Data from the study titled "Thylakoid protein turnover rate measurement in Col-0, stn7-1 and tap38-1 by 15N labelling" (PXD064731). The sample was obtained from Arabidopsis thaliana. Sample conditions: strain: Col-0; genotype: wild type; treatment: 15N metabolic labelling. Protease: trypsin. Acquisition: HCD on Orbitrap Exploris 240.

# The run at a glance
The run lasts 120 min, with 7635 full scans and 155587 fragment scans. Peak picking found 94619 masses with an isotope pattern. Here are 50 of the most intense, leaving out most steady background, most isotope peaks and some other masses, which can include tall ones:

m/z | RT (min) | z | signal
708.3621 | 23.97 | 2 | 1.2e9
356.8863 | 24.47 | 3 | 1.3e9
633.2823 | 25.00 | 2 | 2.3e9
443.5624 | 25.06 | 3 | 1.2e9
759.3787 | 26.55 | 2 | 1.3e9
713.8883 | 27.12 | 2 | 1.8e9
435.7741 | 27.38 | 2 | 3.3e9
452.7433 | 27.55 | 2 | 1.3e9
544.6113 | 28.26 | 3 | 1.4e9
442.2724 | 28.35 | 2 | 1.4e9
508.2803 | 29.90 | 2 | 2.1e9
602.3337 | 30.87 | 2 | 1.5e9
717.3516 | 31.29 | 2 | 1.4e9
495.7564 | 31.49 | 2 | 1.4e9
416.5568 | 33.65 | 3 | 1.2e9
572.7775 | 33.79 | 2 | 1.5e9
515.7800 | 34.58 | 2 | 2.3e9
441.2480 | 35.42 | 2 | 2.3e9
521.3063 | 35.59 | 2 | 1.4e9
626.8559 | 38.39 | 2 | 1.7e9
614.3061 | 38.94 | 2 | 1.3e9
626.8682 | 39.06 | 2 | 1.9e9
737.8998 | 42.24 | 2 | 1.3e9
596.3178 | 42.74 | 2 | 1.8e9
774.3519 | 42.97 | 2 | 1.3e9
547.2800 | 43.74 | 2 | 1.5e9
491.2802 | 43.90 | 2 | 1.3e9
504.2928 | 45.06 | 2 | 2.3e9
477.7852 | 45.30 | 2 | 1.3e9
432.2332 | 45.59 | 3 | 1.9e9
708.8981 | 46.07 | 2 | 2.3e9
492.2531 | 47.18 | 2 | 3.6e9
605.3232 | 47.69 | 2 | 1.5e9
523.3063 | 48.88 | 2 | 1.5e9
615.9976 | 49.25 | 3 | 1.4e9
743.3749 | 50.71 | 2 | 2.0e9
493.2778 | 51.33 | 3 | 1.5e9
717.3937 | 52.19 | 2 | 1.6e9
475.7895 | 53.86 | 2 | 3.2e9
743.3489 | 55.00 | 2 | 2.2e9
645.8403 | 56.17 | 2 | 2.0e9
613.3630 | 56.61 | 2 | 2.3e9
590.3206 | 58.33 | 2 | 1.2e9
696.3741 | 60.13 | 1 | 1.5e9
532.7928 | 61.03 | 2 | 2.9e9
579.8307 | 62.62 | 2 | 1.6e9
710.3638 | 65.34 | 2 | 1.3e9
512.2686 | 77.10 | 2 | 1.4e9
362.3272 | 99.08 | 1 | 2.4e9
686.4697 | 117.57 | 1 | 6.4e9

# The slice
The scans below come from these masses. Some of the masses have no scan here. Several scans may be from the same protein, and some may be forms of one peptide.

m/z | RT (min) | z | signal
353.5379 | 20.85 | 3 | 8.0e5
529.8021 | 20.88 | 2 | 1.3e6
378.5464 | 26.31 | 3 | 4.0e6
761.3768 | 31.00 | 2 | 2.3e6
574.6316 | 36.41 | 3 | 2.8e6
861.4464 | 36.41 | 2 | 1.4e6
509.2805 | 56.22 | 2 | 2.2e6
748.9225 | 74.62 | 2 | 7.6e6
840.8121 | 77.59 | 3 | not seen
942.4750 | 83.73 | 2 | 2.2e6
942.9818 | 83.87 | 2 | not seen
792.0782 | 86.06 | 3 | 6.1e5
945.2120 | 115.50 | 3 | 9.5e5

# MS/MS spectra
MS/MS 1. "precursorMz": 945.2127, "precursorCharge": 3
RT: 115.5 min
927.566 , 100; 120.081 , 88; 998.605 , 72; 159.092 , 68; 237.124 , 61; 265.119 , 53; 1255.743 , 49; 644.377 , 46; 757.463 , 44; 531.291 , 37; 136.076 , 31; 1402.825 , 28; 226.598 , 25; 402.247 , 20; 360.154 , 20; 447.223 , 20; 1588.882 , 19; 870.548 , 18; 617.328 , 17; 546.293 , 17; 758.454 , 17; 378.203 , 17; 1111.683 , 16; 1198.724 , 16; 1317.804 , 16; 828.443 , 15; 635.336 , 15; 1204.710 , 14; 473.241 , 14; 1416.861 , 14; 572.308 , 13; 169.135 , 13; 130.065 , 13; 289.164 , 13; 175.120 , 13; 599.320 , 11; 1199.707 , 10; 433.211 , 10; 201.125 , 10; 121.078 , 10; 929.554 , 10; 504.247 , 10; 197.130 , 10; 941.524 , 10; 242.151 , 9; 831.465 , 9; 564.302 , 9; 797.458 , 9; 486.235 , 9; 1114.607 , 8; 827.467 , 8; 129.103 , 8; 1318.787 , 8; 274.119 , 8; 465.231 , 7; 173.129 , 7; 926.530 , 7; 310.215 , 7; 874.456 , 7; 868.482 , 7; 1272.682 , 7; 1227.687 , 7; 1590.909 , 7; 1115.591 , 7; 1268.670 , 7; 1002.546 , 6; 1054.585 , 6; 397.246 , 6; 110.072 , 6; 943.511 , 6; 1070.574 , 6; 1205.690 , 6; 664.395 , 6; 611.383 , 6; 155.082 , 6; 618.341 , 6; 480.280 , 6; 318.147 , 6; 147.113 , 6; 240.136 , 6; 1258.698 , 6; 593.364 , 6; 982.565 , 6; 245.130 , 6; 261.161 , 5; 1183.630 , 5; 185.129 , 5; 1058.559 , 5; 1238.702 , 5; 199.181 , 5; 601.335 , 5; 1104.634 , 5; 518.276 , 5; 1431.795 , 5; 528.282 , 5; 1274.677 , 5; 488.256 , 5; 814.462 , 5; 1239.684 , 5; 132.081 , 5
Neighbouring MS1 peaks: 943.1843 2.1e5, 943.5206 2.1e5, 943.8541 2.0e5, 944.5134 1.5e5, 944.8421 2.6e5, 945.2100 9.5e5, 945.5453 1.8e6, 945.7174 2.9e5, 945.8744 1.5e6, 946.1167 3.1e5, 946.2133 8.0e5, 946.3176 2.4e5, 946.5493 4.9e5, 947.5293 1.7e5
Match: TYLSVAPVLSTLWFGSLAGLLIEINR, fairly confident, 90%
Source protein: Photosystem I reaction center subunit IX (psaJ, P56769)
Fragment assignments:
175.120  y1 +R
289.164  y2 +N
402.247  y3 +I
531.291  y4 +E
644.377  y5 +I
757.463  y6 +L
870.548  y7 +L
927.566  y8 +G
998.605  y9 +A
1111.683  y10 +L
1198.724  y11 +S
1255.743  y12 +G
1402.825  y13 +F
1588.882  y14 +W
265.119  b2 +TY
378.203  b3 +L
465.231  b4 +S
564.302  b5 +V
635.336  b6 +A
831.465  b8 +PV
1431.795  b13
1238.702  y12-NH3
447.223  b4-H2O
546.293  b5-H2O
617.328  b6-H2O
926.530  b9-H2O
1114.607  b11-H2O
1227.687  b12-H2O
237.124  a2
169.135  int. PV-CO
173.129  int. LS-CO
185.129  int. LA
197.130  int. PV
201.125  int. LS
242.151  int. LAG
310.215  int. PVL
397.246  int. PVLS
488.256  int. STLW
611.383  int. PVLSTL
120.081  Imm-F
136.076  Imm-Y
159.092  Imm-W

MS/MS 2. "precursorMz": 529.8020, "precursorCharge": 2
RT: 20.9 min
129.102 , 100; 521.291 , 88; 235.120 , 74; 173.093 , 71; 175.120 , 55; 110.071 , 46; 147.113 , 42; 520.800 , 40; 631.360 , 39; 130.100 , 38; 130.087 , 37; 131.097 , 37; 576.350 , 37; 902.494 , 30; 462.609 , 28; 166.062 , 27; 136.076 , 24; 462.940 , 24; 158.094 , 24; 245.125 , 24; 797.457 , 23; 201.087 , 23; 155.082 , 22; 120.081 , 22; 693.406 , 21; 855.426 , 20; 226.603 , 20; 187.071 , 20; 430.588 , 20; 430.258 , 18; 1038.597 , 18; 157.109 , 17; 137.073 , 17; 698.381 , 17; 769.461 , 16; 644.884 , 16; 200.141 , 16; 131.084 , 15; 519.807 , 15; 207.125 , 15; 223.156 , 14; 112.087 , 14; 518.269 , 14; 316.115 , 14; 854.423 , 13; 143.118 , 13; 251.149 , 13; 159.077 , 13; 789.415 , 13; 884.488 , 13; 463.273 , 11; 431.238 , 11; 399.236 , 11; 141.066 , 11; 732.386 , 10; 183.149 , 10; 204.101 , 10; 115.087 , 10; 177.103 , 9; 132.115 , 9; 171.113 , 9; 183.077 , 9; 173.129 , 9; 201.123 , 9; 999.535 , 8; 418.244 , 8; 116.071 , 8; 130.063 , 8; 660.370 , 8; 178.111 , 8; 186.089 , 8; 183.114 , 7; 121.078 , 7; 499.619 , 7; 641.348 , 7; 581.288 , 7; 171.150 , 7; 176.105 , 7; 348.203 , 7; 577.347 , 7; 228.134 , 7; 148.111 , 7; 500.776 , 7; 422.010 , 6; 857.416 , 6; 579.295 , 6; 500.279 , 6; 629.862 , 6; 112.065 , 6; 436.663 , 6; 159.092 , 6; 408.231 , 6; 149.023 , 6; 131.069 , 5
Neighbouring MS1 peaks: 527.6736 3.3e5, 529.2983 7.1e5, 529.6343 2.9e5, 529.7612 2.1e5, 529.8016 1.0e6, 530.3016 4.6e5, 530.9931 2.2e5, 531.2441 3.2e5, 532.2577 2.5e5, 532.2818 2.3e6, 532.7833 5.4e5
Match: RLEELGVSR, confident, 99%
Source protein: (S)-ureidoglycine aminohydrolase cupin domain-containing protein (Q8LCZ1)
Fragment assignments:
175.120  y1 +R
418.244  y4 +GVS
660.370  y6 +EL
789.415  y7 +E
902.494  y8 +L
399.236  b3 +RLE
698.381  b6 +ELG
797.457  b7 +V
884.488  b8 +S
157.109  y1-H2O
158.094  y1-NH3
245.125  y2-NH3
769.461  a7
520.800  p-H2O++
521.291  p-NH3++
112.087  Imm-R-NH3

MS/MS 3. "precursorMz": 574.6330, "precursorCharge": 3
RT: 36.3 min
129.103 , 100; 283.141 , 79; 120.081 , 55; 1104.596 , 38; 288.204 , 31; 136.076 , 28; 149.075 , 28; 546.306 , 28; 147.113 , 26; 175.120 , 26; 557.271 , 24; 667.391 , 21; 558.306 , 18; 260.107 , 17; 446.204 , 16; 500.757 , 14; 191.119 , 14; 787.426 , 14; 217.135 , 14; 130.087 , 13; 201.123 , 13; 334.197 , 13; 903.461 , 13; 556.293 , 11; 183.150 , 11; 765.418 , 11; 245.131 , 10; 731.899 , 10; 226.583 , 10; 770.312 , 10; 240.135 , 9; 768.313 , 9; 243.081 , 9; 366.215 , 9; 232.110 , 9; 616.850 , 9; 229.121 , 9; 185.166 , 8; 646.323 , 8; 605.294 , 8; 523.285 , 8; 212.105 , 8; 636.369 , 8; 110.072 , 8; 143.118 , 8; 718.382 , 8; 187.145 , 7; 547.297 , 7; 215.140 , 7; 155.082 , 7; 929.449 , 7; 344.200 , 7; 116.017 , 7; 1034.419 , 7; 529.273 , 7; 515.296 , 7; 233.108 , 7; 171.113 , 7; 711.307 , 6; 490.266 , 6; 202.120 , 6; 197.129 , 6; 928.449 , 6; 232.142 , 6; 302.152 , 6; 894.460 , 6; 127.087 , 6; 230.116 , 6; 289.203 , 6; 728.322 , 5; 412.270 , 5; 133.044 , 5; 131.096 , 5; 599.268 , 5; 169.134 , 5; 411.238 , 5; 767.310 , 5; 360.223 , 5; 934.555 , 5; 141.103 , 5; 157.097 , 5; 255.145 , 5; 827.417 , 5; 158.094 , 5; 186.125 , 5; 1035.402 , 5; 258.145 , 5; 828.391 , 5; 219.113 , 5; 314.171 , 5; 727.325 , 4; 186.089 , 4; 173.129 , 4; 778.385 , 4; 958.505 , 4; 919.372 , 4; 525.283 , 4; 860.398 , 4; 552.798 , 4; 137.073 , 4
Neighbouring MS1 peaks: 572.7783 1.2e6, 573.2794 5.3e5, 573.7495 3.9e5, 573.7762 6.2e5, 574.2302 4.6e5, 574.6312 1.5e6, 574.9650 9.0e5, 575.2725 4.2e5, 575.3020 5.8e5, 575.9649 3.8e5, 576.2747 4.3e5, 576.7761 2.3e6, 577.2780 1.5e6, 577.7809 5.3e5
Match: MQTEKPLEELYNVK, confident, 99%
Source protein: (S)-ureidoglycine aminohydrolase cupin domain-containing protein (Q8LCZ1)
Fragment assignments:
147.113  y1 +K
360.223  y3 +NV
523.285  y4 +Y
636.369  y5 +L
765.418  y6 +E
894.460  y7 +E
1104.596  y9 +PL
552.798  y9++
616.850  y10++ +K
731.899  y12++ +TE
260.107  b2 +MQ
129.103  y1-H2O
130.087  y1-NH3
243.081  b2-NH3
232.110  a2
136.076  Imm-Y

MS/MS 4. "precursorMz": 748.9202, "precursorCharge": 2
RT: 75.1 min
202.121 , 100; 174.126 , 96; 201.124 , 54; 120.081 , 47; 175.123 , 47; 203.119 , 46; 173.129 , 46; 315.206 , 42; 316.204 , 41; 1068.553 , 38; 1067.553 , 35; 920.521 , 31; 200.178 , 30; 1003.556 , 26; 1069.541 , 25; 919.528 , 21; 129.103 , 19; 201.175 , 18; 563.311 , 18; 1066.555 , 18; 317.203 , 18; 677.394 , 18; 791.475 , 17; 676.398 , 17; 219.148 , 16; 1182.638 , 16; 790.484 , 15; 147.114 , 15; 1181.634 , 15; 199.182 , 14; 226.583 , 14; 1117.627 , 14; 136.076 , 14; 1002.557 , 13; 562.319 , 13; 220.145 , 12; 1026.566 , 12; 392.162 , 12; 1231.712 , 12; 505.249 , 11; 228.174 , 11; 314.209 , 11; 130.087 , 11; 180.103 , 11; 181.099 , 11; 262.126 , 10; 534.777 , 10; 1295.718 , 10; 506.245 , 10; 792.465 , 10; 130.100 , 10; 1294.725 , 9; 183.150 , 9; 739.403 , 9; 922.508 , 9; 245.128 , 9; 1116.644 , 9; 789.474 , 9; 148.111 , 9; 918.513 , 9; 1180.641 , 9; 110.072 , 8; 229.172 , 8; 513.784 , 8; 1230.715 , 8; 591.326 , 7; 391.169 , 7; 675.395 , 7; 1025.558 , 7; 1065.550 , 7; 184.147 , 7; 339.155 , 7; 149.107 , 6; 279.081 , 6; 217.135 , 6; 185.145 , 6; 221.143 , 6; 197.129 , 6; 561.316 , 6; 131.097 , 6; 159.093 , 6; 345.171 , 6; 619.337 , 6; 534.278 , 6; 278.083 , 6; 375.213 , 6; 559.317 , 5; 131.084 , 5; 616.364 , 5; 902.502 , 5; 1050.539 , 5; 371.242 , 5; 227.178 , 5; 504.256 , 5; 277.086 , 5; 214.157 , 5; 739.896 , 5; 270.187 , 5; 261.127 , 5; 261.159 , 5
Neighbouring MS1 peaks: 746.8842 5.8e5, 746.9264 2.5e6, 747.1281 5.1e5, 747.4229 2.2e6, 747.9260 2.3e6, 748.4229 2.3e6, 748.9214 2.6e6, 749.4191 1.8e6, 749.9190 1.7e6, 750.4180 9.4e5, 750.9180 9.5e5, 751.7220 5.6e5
Match: not identified

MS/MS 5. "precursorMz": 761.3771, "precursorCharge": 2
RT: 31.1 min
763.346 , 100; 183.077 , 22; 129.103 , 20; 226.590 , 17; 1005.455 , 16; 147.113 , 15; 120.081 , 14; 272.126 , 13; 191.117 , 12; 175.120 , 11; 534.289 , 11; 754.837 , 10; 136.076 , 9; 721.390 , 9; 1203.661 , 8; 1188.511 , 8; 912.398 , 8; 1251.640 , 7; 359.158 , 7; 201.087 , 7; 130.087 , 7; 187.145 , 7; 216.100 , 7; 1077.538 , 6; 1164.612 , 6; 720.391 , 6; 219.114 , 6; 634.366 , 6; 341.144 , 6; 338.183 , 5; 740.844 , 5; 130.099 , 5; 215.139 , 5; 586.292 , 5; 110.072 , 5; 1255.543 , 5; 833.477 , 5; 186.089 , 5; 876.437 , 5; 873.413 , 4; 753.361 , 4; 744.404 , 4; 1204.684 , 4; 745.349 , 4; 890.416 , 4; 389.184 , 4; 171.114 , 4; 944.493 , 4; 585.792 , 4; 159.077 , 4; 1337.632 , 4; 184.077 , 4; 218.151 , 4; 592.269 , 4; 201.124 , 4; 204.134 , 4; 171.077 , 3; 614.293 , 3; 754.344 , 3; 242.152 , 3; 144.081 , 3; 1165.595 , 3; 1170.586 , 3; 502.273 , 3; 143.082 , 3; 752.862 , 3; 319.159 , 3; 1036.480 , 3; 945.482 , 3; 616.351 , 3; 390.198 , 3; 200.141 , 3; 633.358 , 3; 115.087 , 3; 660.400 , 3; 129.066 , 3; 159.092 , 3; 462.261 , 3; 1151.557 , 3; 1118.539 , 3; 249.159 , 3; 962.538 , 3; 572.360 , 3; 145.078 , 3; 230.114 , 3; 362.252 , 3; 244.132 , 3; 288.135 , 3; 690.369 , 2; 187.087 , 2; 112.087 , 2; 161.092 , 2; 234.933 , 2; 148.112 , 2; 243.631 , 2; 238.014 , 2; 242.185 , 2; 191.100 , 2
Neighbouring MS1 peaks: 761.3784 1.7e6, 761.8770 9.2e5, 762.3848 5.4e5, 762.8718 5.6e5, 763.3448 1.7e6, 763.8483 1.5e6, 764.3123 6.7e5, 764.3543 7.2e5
Match: LQM[Oxidation]ISGNGLLC[Carbamidomethyl]DGK, leaning, 70%
Source protein: hypothetical protein (AT9943_LOCUS18830, A0A7G2F8N4), if the peptide is right
Fragment assignments:
147.113  y1 +K
204.134  y2 +G
319.159  y3 +D
592.269  y5 +LC[Carbamidomethyl]
876.437  y8 +NGL
242.152  b2 +LQ
389.184  b3 +M[Oxidation]
502.273  b4 +I
129.103  y1-H2O
130.087  y1-NH3
745.349  y7-NH3
752.862  p-NH3++
753.361  p-NH3++ iso1

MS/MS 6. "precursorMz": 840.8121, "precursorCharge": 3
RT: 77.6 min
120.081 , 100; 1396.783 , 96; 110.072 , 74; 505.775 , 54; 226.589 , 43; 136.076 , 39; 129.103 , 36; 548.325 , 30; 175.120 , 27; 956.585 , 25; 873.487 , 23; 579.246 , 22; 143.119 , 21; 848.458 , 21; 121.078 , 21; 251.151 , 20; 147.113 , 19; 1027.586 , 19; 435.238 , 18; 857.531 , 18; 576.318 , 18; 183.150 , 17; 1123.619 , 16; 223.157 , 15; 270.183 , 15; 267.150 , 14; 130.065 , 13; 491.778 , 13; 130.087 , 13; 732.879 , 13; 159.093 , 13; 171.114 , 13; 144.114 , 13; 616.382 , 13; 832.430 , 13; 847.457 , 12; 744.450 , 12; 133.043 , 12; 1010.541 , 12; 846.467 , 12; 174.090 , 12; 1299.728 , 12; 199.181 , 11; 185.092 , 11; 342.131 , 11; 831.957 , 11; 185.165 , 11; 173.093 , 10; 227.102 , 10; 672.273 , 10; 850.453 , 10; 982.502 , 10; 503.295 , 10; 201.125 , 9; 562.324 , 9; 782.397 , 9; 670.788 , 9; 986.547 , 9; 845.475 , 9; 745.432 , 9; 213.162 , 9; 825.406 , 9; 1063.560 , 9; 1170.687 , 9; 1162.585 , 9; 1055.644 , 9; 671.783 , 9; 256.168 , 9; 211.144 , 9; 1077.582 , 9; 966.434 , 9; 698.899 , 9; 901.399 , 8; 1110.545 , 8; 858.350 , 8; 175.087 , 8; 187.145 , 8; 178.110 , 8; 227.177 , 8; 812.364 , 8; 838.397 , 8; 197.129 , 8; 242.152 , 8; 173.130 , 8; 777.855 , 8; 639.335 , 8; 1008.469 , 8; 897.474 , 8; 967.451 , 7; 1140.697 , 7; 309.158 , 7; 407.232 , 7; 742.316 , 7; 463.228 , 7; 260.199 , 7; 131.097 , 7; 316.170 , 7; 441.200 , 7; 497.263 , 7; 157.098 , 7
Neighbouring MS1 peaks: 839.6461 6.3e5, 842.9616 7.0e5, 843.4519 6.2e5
Match: SPLHIPEVHIPEDVVLQLASGLR selected as M+1, confident, 99%
Source protein: Reticulon-like protein B3 (RTNLB3, Q9SH59)
Fragment assignments:
175.120  y1 +R
503.295  y5
616.382  y6 +L
744.450  y7 +Q
857.531  y8 +L
956.585  y9 +V
1055.644  y10 +V
1170.687  y11 +D
1299.728  y12 +E
1396.783  y13 +P
698.899  y13++
986.547  y18++
185.092  b2 +SP
435.238  b4 +LH
548.325  b5 +I
873.487  b8 +PEV
1010.541  b9 +H
505.775  b9++
1123.619  b10 +I
562.324  b10++
732.879  b13++ +PED
782.397  b14++ +V
831.957  b15++ +V
157.098  a2
270.183  a3
342.131  int. PED
441.200  int. PEDV
463.228  int. PEVH
576.318  int. PEVHI
110.072  Imm-H

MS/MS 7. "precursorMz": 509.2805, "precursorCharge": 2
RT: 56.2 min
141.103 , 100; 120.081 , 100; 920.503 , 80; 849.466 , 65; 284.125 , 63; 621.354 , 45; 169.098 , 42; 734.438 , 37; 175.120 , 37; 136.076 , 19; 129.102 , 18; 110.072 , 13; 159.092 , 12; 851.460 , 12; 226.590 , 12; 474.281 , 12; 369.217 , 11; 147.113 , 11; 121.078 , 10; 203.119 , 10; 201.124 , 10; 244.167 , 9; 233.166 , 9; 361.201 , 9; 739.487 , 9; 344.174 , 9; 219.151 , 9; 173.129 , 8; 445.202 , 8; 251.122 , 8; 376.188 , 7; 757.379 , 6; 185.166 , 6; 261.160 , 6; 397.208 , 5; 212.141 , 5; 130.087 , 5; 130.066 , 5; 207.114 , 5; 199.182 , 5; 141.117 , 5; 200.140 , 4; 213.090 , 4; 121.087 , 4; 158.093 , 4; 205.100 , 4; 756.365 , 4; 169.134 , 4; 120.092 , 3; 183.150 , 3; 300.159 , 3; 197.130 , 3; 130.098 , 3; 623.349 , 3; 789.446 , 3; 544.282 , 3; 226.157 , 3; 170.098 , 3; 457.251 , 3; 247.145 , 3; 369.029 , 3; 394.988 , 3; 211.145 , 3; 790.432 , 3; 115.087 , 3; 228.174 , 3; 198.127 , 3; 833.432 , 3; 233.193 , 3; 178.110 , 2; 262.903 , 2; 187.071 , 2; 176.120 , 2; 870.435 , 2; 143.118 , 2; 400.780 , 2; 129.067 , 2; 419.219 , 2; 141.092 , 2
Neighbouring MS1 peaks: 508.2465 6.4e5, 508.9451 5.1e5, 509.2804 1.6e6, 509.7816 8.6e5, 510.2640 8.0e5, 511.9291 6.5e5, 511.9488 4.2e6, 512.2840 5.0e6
Match: PADIFLWR, confident, 99%
Source protein: Reticulon-like protein B3 (RTNLB3, Q9SH59) (or a close relative)
Fragment assignments:
175.120  y1 +R
361.201  y2 +W
474.281  y3 +L
621.354  y4 +F
734.438  y5 +I
849.466  y6 +D
920.503  y7 +A
169.098  b2 +PA
284.125  b3 +D
397.208  b4 +I
544.282  b5 +F
158.093  y1-NH3
344.174  y2-NH3
141.103  a2
369.217  a4
187.071  int. AD
233.166  int. IF-CO
261.160  int. IF
300.159  int. ADI
376.188  int. DIF
120.081  Imm-F
159.092  Imm-W

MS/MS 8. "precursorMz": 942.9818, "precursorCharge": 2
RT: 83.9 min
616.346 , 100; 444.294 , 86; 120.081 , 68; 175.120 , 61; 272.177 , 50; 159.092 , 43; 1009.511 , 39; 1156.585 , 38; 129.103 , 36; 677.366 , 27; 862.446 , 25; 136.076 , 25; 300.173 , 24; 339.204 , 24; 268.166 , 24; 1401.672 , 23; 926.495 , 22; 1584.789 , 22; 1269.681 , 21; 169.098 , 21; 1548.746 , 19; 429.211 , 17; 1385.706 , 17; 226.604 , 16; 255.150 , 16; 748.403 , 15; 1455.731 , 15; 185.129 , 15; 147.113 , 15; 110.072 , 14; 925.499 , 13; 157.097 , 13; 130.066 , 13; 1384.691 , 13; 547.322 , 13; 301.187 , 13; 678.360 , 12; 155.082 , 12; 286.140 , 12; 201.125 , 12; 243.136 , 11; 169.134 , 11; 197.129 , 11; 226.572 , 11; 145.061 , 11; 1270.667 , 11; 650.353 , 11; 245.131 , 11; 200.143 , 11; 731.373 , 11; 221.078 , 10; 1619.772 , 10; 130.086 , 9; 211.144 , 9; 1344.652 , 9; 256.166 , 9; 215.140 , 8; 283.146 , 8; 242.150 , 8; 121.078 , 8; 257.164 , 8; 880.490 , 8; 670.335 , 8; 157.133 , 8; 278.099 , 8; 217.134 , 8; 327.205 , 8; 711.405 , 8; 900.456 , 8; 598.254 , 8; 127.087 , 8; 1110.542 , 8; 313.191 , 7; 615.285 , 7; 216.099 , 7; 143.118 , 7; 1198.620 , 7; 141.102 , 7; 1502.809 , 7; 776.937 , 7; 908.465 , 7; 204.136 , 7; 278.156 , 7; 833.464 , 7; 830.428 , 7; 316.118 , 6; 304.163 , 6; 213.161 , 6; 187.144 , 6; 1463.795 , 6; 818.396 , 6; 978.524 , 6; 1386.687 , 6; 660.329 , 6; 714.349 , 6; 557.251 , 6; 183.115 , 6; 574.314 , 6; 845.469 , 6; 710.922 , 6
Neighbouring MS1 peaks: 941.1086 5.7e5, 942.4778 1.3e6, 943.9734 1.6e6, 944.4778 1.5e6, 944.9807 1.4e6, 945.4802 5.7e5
Match: WLEADLFFNAPYIER selected as M+1, confident, 99%
Source protein: (S)-ureidoglycine aminohydrolase cupin domain-containing protein (Q8LCZ1)
Fragment assignments:
175.120  y1 +R
304.163  y2 +E
677.366  y5 +PYI
748.403  y6 +A
862.446  y7 +N
1009.511  y8 +F
1156.585  y9 +F
1269.681  y10 +L
1384.691  y11 +D
1455.731  y12 +A
1584.789  y13 +E
300.173  b2 +WL
429.211  b3 +E
615.285  b5 +AD
731.373  y6-NH3
272.177  a2
316.118  int. EAD
120.081  Imm-F
136.076  Imm-Y
159.092  Imm-W
1385.706  y11 iso1

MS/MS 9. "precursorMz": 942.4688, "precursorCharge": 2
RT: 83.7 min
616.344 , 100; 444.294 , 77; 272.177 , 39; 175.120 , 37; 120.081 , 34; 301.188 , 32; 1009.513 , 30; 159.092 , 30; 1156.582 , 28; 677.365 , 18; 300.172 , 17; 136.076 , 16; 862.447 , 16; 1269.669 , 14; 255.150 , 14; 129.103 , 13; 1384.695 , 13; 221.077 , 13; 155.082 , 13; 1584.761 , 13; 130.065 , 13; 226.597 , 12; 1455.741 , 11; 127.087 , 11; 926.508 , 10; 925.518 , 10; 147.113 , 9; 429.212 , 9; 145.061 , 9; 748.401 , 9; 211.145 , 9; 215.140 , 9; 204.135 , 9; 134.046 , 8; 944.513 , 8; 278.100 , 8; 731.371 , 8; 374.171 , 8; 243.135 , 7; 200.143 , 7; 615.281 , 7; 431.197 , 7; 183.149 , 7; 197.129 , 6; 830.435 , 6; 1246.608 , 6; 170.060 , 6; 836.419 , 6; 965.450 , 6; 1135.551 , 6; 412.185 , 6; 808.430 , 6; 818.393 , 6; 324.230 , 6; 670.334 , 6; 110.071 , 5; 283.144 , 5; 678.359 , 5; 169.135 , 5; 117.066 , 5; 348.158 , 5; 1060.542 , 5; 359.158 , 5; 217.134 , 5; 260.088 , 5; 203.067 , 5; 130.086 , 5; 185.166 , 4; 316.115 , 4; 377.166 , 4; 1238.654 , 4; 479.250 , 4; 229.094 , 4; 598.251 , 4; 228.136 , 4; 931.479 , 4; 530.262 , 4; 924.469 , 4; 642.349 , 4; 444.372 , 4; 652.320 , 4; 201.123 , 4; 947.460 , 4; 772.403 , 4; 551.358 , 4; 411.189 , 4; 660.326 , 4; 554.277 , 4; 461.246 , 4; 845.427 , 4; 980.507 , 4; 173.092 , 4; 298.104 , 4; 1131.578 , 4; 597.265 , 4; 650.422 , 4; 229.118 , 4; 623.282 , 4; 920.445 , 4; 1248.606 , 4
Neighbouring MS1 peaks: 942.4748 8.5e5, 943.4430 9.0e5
Match: WLEADLFFNAPYIER, confident, 99%
Source protein: (S)-ureidoglycine aminohydrolase cupin domain-containing protein (Q8LCZ1)
Fragment assignments:
175.120  y1 +R
677.365  y5
748.401  y6 +A
862.447  y7 +N
1009.513  y8 +F
1156.582  y9 +F
1269.669  y10 +L
1384.695  y11 +D
1455.741  y12 +A
1584.761  y13 +E
300.172  b2 +WL
429.212  b3 +E
615.281  b5 +AD
731.371  y6-NH3
845.427  y7-NH3
597.265  b5-H2O
272.177  a2
298.104  int. EAD-H2O
316.115  int. EAD
120.081  Imm-F
136.076  Imm-Y
159.092  Imm-W

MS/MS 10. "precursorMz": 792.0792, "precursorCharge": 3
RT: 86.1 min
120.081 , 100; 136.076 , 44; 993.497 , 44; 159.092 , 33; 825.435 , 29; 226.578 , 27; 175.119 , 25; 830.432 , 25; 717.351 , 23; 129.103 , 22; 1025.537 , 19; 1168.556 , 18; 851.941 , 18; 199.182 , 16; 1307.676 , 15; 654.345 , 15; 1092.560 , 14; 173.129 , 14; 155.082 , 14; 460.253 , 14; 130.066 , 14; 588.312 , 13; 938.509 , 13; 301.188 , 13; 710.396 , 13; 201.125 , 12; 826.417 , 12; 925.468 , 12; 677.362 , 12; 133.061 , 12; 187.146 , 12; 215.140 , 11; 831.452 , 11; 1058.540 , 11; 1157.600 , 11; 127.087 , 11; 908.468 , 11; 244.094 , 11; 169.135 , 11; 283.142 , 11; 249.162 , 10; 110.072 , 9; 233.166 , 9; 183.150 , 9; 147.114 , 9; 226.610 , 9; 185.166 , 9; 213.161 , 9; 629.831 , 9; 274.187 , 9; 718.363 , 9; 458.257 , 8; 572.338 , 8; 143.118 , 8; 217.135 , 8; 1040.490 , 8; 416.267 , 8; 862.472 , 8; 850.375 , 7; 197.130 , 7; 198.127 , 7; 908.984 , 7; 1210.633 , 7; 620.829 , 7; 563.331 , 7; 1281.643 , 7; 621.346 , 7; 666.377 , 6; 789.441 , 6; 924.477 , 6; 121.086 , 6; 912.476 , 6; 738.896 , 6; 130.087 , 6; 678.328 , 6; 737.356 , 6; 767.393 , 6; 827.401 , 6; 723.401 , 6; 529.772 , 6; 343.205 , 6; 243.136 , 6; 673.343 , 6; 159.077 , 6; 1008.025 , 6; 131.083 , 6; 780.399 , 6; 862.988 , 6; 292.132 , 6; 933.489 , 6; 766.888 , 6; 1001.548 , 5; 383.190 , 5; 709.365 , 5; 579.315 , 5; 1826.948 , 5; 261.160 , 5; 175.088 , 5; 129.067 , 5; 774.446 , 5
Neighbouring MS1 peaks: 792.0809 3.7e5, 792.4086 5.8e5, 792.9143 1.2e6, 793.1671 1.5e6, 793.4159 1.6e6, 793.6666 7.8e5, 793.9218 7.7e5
Match: LPWDWQVDQLVYIEQGEVR selected as M+1, confident, 99%
Source protein: (S)-ureidoglycine aminohydrolase cupin domain-containing protein (Q8LCZ1)
Fragment assignments:
175.119  y1 +R
274.187  y2 +V
460.253  y4 +GE
588.312  y5 +Q
717.351  y6 +E
830.432  y7 +I
993.497  y8 +Y
1092.560  y9 +V
925.468  b7
1040.490  b8 +D
1168.556  b9 +Q
1281.643  b10 +L
183.150  a2
136.076  Imm-Y
159.092  Imm-W

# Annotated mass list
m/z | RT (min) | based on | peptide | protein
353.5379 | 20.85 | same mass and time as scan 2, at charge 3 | RLEELGVSR | (S)-ureidoglycine aminohydrolase cupin domain-containing protein (Q8LCZ1)
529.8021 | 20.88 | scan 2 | RLEELGVSR | (S)-ureidoglycine aminohydrolase cupin domain-containing protein (Q8LCZ1)
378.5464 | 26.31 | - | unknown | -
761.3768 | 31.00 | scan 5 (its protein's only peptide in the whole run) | LQM[Oxidation]ISGNGLLC[Carbamidomethyl]DGK (uncertain) | hypothetical protein (A0A7G2F8N4), if the peptide is right (rests on one peptide)
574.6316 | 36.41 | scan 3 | MQTEKPLEELYNVK | (S)-ureidoglycine aminohydrolase cupin domain-containing protein (Q8LCZ1)
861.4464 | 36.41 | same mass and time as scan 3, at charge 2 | MQTEKPLEELYNVK | (S)-ureidoglycine aminohydrolase cupin domain-containing protein (Q8LCZ1)
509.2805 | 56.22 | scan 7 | PADIFLWR | RTNLB3 (or a close relative)
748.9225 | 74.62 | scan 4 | unknown | -
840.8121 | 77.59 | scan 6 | SPLHIPEVHIPEDVVLQLASGLR selected as M+1 | RTNLB3
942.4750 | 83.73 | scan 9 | WLEADLFFNAPYIER | (S)-ureidoglycine aminohydrolase cupin domain-containing protein (Q8LCZ1)
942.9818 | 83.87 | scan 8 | WLEADLFFNAPYIER selected as M+1 | (S)-ureidoglycine aminohydrolase cupin domain-containing protein (Q8LCZ1)
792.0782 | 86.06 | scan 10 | LPWDWQVDQLVYIEQGEVR selected as M+1 | (S)-ureidoglycine aminohydrolase cupin domain-containing protein (Q8LCZ1)
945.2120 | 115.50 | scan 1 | TYLSVAPVLSTLWFGSLAGLLIEINR | psaJ

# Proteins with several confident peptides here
- Scans 2, 3, 8, 9 and 10: 4 peptides of (S)-ureidoglycine aminohydrolase cupin domain-containing protein (Q8LCZ1). These scans cover residues 34-47, 56-64, 75-93 and 116-130 of its 139 residues.
- Scans 6 and 7: 2 peptides of Reticulon-like protein B3 (RTNLB3, Q9SH59). These scans cover residues 64-71 and 125-147 of its 255 residues. 1 of the peptides could also come from a close relative.